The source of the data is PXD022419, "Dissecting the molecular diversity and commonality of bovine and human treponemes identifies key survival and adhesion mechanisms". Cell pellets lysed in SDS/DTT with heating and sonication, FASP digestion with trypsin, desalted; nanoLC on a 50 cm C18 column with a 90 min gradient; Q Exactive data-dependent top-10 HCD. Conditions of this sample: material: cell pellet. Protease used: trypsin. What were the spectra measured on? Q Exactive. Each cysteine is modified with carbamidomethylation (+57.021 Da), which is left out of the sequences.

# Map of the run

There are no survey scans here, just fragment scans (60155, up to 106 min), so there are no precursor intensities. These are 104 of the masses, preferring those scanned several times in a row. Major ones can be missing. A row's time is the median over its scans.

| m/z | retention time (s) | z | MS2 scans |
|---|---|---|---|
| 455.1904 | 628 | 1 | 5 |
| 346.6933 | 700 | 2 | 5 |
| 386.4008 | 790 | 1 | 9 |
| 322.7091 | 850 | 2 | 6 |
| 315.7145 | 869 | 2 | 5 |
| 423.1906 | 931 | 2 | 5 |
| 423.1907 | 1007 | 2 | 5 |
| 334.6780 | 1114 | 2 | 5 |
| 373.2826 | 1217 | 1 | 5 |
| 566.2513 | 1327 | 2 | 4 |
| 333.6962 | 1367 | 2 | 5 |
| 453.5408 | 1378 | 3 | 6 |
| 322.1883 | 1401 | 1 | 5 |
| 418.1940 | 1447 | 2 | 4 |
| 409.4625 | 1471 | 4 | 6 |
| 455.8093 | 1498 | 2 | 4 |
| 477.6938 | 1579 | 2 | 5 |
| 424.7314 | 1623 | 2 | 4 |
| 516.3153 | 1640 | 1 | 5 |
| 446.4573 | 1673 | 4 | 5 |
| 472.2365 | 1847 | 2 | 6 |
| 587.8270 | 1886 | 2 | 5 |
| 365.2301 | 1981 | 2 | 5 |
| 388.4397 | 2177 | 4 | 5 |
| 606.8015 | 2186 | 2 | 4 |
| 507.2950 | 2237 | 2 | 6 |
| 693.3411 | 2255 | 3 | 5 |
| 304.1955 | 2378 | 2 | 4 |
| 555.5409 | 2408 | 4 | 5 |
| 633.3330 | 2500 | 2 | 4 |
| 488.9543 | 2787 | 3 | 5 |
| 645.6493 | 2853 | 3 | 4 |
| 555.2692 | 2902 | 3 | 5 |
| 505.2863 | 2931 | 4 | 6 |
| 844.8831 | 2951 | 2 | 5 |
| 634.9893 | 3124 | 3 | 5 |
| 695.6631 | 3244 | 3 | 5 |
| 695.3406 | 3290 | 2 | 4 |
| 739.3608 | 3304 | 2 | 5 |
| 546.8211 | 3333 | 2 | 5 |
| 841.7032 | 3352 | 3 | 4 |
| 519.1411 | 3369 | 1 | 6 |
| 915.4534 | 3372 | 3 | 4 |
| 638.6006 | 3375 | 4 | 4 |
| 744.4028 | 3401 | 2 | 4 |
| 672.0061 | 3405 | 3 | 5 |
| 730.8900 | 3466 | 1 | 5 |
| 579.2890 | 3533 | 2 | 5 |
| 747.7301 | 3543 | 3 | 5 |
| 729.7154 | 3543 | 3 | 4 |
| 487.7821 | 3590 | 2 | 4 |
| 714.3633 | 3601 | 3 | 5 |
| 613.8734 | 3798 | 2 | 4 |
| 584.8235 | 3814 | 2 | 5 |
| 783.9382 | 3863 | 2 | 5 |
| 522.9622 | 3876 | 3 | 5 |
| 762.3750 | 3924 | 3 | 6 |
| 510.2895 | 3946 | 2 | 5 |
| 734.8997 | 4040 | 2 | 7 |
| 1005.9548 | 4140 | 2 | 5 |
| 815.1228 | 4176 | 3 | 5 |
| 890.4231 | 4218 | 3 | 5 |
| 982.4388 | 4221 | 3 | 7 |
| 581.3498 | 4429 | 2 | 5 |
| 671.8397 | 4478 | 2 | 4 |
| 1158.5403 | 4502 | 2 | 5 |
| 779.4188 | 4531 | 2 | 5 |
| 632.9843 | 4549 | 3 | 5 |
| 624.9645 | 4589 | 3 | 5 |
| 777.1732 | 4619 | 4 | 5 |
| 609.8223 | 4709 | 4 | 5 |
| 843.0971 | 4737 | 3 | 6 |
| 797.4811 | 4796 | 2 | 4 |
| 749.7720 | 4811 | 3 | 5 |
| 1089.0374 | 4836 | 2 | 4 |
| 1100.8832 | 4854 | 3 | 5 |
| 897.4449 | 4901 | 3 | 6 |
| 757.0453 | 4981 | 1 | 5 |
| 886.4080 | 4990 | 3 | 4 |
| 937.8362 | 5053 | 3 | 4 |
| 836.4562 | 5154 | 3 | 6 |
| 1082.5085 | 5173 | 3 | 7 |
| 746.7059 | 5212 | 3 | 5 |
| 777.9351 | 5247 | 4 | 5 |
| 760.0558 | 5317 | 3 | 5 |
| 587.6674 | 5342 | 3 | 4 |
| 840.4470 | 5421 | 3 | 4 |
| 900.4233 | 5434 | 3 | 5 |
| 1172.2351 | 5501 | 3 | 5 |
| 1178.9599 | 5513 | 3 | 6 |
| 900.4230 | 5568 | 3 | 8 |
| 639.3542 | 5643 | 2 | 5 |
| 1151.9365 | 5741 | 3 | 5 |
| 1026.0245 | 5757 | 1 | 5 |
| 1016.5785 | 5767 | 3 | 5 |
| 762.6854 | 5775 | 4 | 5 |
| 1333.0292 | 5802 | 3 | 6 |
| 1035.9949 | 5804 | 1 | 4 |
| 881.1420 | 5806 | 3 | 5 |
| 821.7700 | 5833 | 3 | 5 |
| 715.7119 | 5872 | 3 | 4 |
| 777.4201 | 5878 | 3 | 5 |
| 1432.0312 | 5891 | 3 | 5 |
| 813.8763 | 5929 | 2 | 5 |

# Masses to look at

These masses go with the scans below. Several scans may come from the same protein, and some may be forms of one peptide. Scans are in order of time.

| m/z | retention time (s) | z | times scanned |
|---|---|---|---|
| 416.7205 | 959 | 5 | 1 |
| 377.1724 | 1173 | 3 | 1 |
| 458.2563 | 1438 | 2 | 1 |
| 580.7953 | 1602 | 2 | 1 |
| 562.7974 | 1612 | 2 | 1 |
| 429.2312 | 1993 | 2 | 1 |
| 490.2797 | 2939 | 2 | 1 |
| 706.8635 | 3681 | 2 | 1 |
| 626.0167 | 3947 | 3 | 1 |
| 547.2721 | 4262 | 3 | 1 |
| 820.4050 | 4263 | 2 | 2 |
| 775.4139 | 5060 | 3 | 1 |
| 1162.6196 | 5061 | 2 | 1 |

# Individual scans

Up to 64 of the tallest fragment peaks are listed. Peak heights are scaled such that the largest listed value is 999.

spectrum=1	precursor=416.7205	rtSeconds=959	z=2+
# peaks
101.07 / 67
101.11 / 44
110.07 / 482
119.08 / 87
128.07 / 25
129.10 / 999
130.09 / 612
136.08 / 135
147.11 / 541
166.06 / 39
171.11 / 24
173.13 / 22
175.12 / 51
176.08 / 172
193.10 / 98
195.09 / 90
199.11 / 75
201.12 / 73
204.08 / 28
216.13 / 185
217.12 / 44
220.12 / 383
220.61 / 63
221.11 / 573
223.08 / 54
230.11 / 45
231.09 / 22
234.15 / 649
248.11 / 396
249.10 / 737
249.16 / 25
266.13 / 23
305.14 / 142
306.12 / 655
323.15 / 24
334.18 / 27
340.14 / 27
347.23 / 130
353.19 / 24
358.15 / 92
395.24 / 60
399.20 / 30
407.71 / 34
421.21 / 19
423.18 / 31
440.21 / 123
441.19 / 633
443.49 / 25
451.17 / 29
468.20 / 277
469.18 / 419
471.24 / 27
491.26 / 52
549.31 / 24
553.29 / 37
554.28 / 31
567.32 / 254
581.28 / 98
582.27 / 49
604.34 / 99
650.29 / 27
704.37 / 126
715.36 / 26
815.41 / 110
Proposed peptides: {"QHGYLSK": "confident"}
Protein: Peptide chain release factor 1 (prfA, A0A0B7H235, Treponema phagedenis)
Interpreted peaks:
- a1, 101.07
- imm(K), 101.11
- imm(H), 110.07
- y1-H2O, 129.10
- y1-NH3, 130.09
- imm(Y), 136.08
- y1, 147.11
- int. LS-CO, 173.13
- int. HG, 195.09
- int. LS, 201.12
- y2-H2O, 216.13
- y2-NH3, 217.12
- y2, 234.15
- b2-H2O, 248.11
- b2-NH3, 249.10
- b2, 266.13
- b3-H2O, 305.14
- b3-NH3, 306.12
- b3, 323.15
- int. GYL, 334.18
- y3, 347.23
- int. HGY, 358.15
- precursor-H2O++, 407.71
- int. GYLS, 421.21
- b4-H2O, 468.20
- b4-NH3, 469.18
- int. HGYL, 471.24
- y5-H2O, 549.31
- y5, 567.32
- b5-H2O, 581.28
- b5-NH3, 582.27
- y6, 704.37

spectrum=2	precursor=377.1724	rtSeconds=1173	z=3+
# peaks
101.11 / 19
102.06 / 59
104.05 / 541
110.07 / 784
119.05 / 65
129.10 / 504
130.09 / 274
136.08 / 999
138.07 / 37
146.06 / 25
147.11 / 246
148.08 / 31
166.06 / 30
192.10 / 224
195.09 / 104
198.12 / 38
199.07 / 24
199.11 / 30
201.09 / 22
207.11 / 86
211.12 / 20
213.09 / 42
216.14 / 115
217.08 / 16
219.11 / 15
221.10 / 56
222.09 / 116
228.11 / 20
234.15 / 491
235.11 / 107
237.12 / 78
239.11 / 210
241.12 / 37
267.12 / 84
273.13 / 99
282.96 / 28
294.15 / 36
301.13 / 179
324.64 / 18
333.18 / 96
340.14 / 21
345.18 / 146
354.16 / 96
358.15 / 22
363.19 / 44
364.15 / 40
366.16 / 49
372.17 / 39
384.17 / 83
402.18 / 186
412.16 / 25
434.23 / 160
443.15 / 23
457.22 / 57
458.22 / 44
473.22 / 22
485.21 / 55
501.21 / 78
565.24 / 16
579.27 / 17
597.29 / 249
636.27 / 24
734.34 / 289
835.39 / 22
Proposed peptides: {"MYTHYAESK": "confident"}
Protein: Peptide chain release factor 1 (prfA, A0A0B7H235, Treponema phagedenis)
Interpreted peaks:
- imm(K), 101.11
- imm(E), 102.06
- imm(M), 104.05
- imm(H), 110.07
- y1-H2O, 129.10
- y1-NH3, 130.09
- imm(Y), 136.08
- y1, 147.11
- int. ES-H2O, 199.07
- int. AE, 201.09
- int. YA-CO, 207.11
- int. TH-CO, 211.12
- y2-H2O, 216.14
- int. ES, 217.08
- int. TH-H2O, 221.10
- y2, 234.15
- int. YA, 235.11
- int. TH, 239.11
- b4++, 267.12
- int. HY-CO, 273.13
- int. HY, 301.13
- y3-H2O, 345.18
- y3, 363.19
- int. YAE, 364.15
- int. HYA, 372.17
- b6++, 384.17
- int. YTH, 402.18
- y4, 434.23
- int. THYA, 473.22
- int. HYAE, 501.21
- y5-H2O, 579.27
- y5, 597.29
- y6, 734.34
- y7, 835.39

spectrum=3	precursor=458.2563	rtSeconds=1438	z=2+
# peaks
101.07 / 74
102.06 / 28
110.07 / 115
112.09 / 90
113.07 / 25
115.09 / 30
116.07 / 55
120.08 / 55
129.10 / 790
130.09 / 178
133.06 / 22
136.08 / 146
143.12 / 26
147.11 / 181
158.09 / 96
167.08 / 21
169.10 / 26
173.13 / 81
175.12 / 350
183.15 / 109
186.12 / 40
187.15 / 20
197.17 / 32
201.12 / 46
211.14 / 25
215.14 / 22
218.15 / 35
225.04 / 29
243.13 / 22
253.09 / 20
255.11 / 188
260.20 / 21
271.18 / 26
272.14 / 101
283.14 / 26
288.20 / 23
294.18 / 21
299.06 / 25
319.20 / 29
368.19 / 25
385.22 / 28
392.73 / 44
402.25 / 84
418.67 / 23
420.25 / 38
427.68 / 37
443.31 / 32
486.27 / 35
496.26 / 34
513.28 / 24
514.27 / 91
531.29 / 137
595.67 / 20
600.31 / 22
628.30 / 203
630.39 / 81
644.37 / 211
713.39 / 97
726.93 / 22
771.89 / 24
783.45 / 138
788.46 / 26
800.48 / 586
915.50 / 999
Proposed peptides: {"DRLENLR": "confident"}
Protein: Peptide chain release factor 1 (prfA, A0A0B7H235, Treponema phagedenis)
Interpreted peaks:
- imm(E), 102.06
- imm(R-NH3), 112.09
- y1-NH3, 158.09
- y1, 175.12
- b2-NH3, 255.11
- y2-NH3, 271.18
- b2, 272.14
- y2, 288.20
- b3-NH3, 368.19
- b3, 385.22
- y3, 402.25
- a4, 486.27
- b4-H2O, 496.26
- y4-H2O, 513.28
- b4, 514.27
- y4, 531.29
- a5, 600.31
- b5, 628.30
- y5, 644.37
- y6-NH3, 783.45
- y6, 800.48
- precursor, 915.50

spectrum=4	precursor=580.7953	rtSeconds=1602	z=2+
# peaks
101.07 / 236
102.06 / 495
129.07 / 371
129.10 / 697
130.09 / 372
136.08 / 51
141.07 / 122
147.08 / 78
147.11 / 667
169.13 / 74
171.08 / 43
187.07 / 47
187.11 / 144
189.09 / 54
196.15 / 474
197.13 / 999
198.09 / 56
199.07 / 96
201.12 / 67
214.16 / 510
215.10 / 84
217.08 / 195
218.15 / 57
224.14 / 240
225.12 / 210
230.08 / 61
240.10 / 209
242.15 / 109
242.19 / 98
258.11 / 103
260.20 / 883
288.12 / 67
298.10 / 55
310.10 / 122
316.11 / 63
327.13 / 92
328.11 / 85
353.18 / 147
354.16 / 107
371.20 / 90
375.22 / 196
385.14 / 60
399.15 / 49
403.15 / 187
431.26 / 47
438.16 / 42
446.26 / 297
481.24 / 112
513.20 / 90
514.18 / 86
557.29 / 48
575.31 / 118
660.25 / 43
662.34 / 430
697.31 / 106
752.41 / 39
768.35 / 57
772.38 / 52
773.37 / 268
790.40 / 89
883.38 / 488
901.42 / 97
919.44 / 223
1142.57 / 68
Proposed peptides: {"QLEQSEADLK": "confident"}
Protein: Peptide chain release factor 1 (prfA, A0A0B7H235, Treponema phagedenis)
Interpreted peaks:
- a1, 101.07
- imm(E), 102.06
- y1-H2O, 129.10
- y1-NH3, 130.09
- y1, 147.11
- int. AD, 187.07
- int. SE-CO, 189.09
- int. SE-H2O, 199.07
- a2, 214.16
- int. SE, 217.08
- b2-H2O, 224.14
- b2-NH3, 225.12
- int. EQ-H2O, 240.10
- b2, 242.15
- y2-H2O, 242.19
- int. EQ, 258.11
- y2, 260.20
- int. SEA, 288.12
- int. EAD-H2O, 298.10
- int. EAD, 316.11
- b3-H2O, 353.18
- b3-NH3, 354.16
- b3, 371.20
- y3, 375.22
- int. SEAD, 403.15
- y4, 446.26
- b4-H2O, 481.24
- y5-H2O, 557.29
- y5, 575.31
- y6, 662.34
- b6-H2O, 697.31
- b7-H2O, 768.35
- y7-H2O, 772.38
- y7-NH3, 773.37
- y7, 790.40
- b8-H2O, 883.38
- y8-H2O, 901.42
- y8, 919.44

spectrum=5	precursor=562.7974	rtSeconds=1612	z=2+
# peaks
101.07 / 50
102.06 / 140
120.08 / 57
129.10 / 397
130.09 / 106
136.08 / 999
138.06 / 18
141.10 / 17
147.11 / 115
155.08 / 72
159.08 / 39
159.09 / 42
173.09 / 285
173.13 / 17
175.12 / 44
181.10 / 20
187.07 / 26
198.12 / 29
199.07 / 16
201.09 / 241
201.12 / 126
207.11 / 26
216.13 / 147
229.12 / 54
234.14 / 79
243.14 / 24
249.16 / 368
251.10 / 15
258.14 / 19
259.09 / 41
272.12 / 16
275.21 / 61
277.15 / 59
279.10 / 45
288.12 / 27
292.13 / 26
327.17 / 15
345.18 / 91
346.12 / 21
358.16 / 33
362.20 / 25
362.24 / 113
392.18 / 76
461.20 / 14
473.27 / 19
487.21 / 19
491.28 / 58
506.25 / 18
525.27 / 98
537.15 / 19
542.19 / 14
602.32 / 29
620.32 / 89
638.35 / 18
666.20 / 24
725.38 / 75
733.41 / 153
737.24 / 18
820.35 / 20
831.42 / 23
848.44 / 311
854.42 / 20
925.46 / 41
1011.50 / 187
Proposed peptides: {"LYDLEESKK": "confident"}
Protein: Peptide chain release factor 1 (prfA, A0A0B7H235, Treponema phagedenis)
Interpreted peaks:
- imm(E), 102.06
- y1-H2O, 129.10
- y1-NH3, 130.09
- imm(Y), 136.08
- y1, 147.11
- int. SK-H2O, 198.12
- int. DL-CO, 201.12
- int. SK, 216.13
- int. DL, 229.12
- int. LE, 243.14
- a2, 249.16
- int. YD-CO, 251.10
- int. EE, 259.09
- y2, 275.21
- b2, 277.15
- int. YD, 279.10
- int. ESK-H2O, 327.17
- int. ESK, 345.18
- int. EES, 346.12
- int. DLE, 358.16
- y3, 362.24
- b3, 392.18
- y4-H2O, 473.27
- int. DLEE, 487.21
- y4, 491.28
- y8++, 506.25
- y5-H2O, 602.32
- y5, 620.32
- y6, 733.41
- y7-NH3, 831.42
- y7, 848.44
- y8, 1011.50
Another precursor seems to contribute: AEAESLYQSK (2+), giving b2 201.09, y2 234.14, b3 272.12, y3 362.20, y4 525.27, y5 638.35, y6 725.38, y8 925.46

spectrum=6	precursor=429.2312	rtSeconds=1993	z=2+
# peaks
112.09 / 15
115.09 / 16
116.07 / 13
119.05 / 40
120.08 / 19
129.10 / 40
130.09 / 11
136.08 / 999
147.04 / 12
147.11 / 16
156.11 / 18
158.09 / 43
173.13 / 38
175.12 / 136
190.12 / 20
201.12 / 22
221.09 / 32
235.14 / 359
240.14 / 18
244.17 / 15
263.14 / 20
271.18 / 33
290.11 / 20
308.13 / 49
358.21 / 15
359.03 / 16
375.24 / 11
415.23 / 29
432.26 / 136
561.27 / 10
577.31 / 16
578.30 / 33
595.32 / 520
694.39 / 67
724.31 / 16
Proposed peptides: {"YVYGSLR": "confident"}
Protein: Peptide chain release factor 1 (prfA, A0A0B7H235, Treponema phagedenis)
Interpreted peaks:
- imm(R-NH3), 112.09
- imm(Y), 136.08
- y1-NH3, 158.09
- int. SL-CO, 173.13
- y1, 175.12
- int. SL, 201.12
- int. YG, 221.09
- a2, 235.14
- b2, 263.14
- y2-NH3, 271.18
- int. YGS-H2O, 290.11
- int. YGS, 308.13
- y3-NH3, 358.21
- y3, 375.24
- y4-NH3, 415.23
- y4, 432.26
- y5-H2O, 577.31
- y5-NH3, 578.30
- y5, 595.32
- y6, 694.39

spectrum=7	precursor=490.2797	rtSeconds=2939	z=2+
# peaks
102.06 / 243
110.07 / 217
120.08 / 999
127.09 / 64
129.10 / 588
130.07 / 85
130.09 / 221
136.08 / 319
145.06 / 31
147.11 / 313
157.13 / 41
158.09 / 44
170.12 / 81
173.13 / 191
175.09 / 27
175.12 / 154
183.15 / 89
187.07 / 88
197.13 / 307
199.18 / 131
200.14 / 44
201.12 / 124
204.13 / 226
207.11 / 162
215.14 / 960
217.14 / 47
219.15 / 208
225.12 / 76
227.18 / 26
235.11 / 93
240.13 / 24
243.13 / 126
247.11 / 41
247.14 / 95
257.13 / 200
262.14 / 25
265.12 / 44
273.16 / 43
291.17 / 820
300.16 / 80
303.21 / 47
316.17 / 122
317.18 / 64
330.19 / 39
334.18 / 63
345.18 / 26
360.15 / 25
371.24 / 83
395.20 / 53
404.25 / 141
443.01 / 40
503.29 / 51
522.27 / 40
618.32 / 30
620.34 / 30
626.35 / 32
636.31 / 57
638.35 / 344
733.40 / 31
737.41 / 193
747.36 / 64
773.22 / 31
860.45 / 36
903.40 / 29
Proposed peptides: {"EIVFSISGK": "confident"}
Protein: Peptide chain release factor 1 (prfA, A0A0B7H235, Treponema phagedenis)
Interpreted peaks:
- a1, 102.06
- imm(F), 120.08
- y1-H2O, 129.10
- y1-NH3, 130.09
- int. SG, 145.06
- y1, 147.11
- int. SI-CO, 173.13
- int. SI, 201.12
- y2, 204.13
- int. FS-CO, 207.11
- a2, 215.14
- int. VF-CO, 219.15
- b2-H2O, 225.12
- int. FS, 235.11
- b2, 243.13
- int. VF, 247.14
- y3-H2O, 273.16
- y3, 291.17
- int. VFS-H2O, 316.17
- int. VFS, 334.18
- int. SISG, 345.18
- y4, 404.25
- y6-H2O, 620.34
- y6, 638.35
- y7, 737.41
Another precursor seems to contribute: EYLAMLEDAEKR (3+), giving y1 175.12, y2 303.21, y4 503.29, y5 618.32, y6 747.36, y7 860.45

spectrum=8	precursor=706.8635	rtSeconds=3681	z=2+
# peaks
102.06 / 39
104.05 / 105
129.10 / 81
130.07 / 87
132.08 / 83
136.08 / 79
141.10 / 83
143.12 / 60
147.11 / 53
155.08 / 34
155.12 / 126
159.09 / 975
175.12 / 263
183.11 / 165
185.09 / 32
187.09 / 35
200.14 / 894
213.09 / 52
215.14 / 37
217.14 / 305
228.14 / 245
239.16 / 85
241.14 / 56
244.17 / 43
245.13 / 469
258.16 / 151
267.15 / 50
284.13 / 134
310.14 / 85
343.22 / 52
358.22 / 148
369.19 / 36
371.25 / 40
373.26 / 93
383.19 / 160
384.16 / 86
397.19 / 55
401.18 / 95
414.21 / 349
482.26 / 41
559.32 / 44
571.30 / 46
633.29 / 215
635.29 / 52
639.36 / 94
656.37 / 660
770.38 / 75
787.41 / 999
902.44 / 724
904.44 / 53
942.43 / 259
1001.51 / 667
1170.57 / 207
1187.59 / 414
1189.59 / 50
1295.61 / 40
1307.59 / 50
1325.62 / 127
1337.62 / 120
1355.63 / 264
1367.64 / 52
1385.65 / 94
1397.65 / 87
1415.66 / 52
Proposed peptides: {"MLLIPPDPMEEK": "fairly confident"}
Protein: Peptide chain release factor 1 (prfA, A0A0B7H235, Treponema phagedenis)
Interpreted peaks:
- imm(E), 102.06
- imm(M), 104.05
- y1-H2O, 129.10
- y1, 147.11
- a2, 217.14
- b2, 245.13
- b3, 358.22
- y5, 633.29
- y8, 942.43
Another precursor seems to contribute: NLWVDMPGEVVR (2+), giving y1 175.12, b2 228.14, y3 373.26, b3 414.21, y5 559.32, y6 656.37, y7 787.41, y8 902.44, y9 1001.51, y10 1187.59

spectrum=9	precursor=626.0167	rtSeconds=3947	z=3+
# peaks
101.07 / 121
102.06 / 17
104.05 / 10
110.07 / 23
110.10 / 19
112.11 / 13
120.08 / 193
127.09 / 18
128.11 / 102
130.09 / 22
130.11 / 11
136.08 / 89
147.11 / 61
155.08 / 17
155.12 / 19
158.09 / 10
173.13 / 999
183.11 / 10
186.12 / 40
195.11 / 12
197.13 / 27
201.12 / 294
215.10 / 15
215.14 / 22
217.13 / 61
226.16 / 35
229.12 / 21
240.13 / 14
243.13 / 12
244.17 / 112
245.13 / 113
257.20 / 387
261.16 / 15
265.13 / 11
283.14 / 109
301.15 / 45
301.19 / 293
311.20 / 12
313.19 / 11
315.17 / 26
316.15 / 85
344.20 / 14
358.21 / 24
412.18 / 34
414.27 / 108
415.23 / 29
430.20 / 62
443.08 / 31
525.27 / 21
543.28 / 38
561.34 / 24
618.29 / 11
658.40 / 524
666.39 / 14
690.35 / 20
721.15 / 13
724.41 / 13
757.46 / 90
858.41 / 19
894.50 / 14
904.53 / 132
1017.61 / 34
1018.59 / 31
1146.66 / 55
Proposed peptides: unknown

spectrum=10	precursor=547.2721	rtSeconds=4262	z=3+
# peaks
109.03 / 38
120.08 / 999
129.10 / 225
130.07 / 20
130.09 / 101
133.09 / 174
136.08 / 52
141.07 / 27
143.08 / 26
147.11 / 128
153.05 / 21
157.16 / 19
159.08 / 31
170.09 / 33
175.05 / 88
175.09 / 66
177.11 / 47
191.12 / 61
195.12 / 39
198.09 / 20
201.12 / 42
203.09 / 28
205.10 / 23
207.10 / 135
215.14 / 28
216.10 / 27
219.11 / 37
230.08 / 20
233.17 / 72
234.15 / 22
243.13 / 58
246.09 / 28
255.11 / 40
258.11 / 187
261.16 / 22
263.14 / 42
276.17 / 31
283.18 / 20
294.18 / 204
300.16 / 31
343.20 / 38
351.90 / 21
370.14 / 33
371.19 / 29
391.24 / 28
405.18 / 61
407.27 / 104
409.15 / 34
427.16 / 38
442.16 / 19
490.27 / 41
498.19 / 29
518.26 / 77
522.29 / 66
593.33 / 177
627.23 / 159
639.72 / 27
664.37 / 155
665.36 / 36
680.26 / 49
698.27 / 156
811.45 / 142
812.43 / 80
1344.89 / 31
Proposed peptides: {"GGTGGDEAALFAADLFK": "confident"}
Protein: Peptide chain release factor 1 (prfA, A0A0B7H235, Treponema phagedenis)
Interpreted peaks:
- imm(F), 120.08
- y1-H2O, 129.10
- y1-NH3, 130.09
- int. GT-H2O, 141.07
- int. AA, 143.08
- y1, 147.11
- int. GT, 159.08
- int. FA-CO, 191.12
- b3-H2O, 198.09
- b3, 216.10
- int. FA, 219.11
- int. GGD, 230.08
- int. LF-CO, 233.17
- b4-H2O, 255.11
- int. AAD, 258.11
- int. LF, 261.16
- y2-H2O, 276.17
- y2, 294.18
- int. ADL, 300.16
- int. AADL, 371.19
- int. FAAD, 405.18
- y3, 407.27
- b6-H2O, 427.16
- y4, 522.29
- y5, 593.33
- b8-H2O, 627.23
- y6, 664.37
- b9-H2O, 698.27
- y7, 811.45

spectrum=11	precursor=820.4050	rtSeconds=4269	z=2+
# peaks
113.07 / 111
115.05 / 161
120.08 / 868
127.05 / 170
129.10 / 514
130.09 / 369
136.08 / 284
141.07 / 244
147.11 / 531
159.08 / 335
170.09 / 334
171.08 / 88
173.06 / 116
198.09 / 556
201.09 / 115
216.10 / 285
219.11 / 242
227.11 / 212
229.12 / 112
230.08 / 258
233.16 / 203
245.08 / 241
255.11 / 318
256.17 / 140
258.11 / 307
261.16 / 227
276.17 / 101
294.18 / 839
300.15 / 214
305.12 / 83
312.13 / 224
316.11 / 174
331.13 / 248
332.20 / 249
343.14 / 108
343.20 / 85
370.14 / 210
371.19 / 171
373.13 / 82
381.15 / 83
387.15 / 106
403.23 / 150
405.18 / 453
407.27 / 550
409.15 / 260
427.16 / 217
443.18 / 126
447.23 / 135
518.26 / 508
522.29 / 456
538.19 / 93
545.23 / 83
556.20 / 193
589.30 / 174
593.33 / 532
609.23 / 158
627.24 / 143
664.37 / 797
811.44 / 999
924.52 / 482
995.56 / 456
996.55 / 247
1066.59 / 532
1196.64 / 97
The same neutral mass as scan 10, in a different charge state and at about the same time. The peaks in common include scan 10's b3, y1, y2, y3, y4, y5, y6 and y7.
Proposed peptides: {"GGTGGDEAALFAADLFK": "confident"}
Protein: Peptide chain release factor 1 (prfA, A0A0B7H235, Treponema phagedenis)
Interpreted peaks:
- b2, 115.05
- imm(F), 120.08
- y1-H2O, 129.10
- y1-NH3, 130.09
- int. GT-H2O, 141.07
- y1, 147.11
- int. GT, 159.08
- int. GD, 173.06
- b3-H2O, 198.09
- int. EA, 201.09
- b3, 216.10
- int. FA, 219.11
- int. DL, 229.12
- int. GGD, 230.08
- int. LF-CO, 233.16
- int. DE, 245.08
- b4-H2O, 255.11
- int. AAL, 256.17
- int. AAD, 258.11
- int. LF, 261.16
- y2-H2O, 276.17
- y2, 294.18
- int. ADL, 300.15
- b5-H2O, 312.13
- int. DEA, 316.11
- int. TGGD, 331.13
- int. ALF, 332.20
- int. AADL, 371.19
- int. GDEA, 373.13
- int. DEAA, 387.15
- int. AALF, 403.23
- int. FAAD, 405.18
- y3, 407.27
- b6-H2O, 427.16
- int. ADLF, 447.23
- y4, 522.29
- b7-H2O, 556.20
- y5, 593.33
- b8-H2O, 627.24
- y6, 664.37
- y7, 811.44
- y8, 924.52
- y9, 995.56
- y10, 1066.59

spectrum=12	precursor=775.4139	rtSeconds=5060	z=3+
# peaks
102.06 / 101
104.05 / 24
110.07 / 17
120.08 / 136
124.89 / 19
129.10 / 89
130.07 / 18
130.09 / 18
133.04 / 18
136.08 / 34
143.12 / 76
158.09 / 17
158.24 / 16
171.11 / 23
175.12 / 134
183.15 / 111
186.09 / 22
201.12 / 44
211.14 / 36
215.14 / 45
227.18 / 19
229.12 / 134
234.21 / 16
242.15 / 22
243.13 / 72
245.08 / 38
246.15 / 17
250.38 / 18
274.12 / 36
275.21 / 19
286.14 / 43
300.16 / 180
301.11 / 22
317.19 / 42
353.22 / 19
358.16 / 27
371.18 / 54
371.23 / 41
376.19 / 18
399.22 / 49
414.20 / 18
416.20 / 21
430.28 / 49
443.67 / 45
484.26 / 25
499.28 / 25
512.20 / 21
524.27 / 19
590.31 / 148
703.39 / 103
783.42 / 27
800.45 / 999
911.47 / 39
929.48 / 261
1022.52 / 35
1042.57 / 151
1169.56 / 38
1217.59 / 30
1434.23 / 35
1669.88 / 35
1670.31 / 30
Proposed peptides: {"LDAVLQGDLDEIIEPLCIAAR": "confident"}
Protein: Peptide chain release factor 1 (prfA, A0A0B7H235, Treponema phagedenis)
Interpreted peaks:
- imm(E), 102.06
- imm(C(cam)), 133.04
- int. AV-CO, 143.12
- y1-NH3, 158.09
- int. AV, 171.11
- y1, 175.12
- int. PL-CO, 183.15
- int. QG, 186.09
- a2, 201.12
- int. PL, 211.14
- int. EI-CO, 215.14
- int. II, 227.18
- b2, 229.12
- int. LQ, 242.15
- int. EI, 243.13
- int. DE, 245.08
- y2, 246.15
- int. LC, 274.12
- int. DAV, 286.14
- b3, 300.16
- y3, 317.19
- int. PLC, 371.18
- a4, 371.23
- b4, 399.22
- int. LQGD, 414.20
- int. CIAA, 416.20
- y4, 430.28
- int. PLCI, 484.26
- y5, 590.31
- y6, 703.39
- y7-NH3, 783.42
- y7, 800.45
- y8-H2O, 911.47
- y8, 929.48
- b10-H2O, 1022.52
- y9, 1042.57
- b11, 1169.56

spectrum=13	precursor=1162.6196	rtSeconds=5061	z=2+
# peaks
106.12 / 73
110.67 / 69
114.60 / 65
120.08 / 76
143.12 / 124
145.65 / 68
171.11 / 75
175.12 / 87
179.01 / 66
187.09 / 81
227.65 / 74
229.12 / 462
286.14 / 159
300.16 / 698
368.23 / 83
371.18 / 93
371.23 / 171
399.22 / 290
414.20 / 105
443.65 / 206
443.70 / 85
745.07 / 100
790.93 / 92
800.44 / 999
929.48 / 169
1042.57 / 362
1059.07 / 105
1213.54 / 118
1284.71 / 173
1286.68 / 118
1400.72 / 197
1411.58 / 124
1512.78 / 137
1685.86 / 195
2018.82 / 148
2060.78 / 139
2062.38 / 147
Same neutral mass as scan 12, at another charge and at about the same time. The peaks in common include scan 12's b2, b3, b4, y1, y7, y8 and y9.
Proposed peptides: {"LDAVLQGDLDEIIEPLCIAAR": "fairly confident"}
Protein: Peptide chain release factor 1 (prfA, A0A0B7H235, Treponema phagedenis)
Interpreted peaks:
- int. AV-CO, 143.12
- int. AV, 171.11
- y1, 175.12
- b2, 229.12
- int. DAV, 286.14
- b3, 300.16
- a4, 371.23
- b4, 399.22
- int. LQGD, 414.20
- y7, 800.44
- y8, 929.48
- y9, 1042.57
- y11, 1284.71

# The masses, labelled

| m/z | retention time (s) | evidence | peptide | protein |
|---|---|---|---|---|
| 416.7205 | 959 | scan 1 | QHGYLSK | prfA |
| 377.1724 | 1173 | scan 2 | MYTHYAESK | prfA |
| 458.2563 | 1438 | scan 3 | DRLENLR | prfA |
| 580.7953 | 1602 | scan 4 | QLEQSEADLK | prfA |
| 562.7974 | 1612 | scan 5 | LYDLEESKK | prfA |
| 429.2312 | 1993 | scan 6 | YVYGSLR | prfA |
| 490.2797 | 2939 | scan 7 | EIVFSISGK | prfA |
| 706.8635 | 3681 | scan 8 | MLLIPPDPMEEK | prfA |
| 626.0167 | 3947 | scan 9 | unlabelled | - |
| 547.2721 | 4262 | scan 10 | GGTGGDEAALFAADLFK | prfA |
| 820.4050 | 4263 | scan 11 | GGTGGDEAALFAADLFK | prfA |
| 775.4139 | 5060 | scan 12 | LDAVLQGDLDEIIEPLCIAAR | prfA |
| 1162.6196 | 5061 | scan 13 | LDAVLQGDLDEIIEPLCIAAR | prfA |

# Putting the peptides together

- Scans 1, 2, 3, 4, 5, 6, 7, 8, 10, 11, 12 and 13: 10 peptides of Peptide chain release factor 1 (prfA, A0A0B7H235, Treponema phagedenis). These scans cover residues 4-10, 38-44, 88-109, 117-142, 161-176, 277-285 and 328-348 of its 357 residues.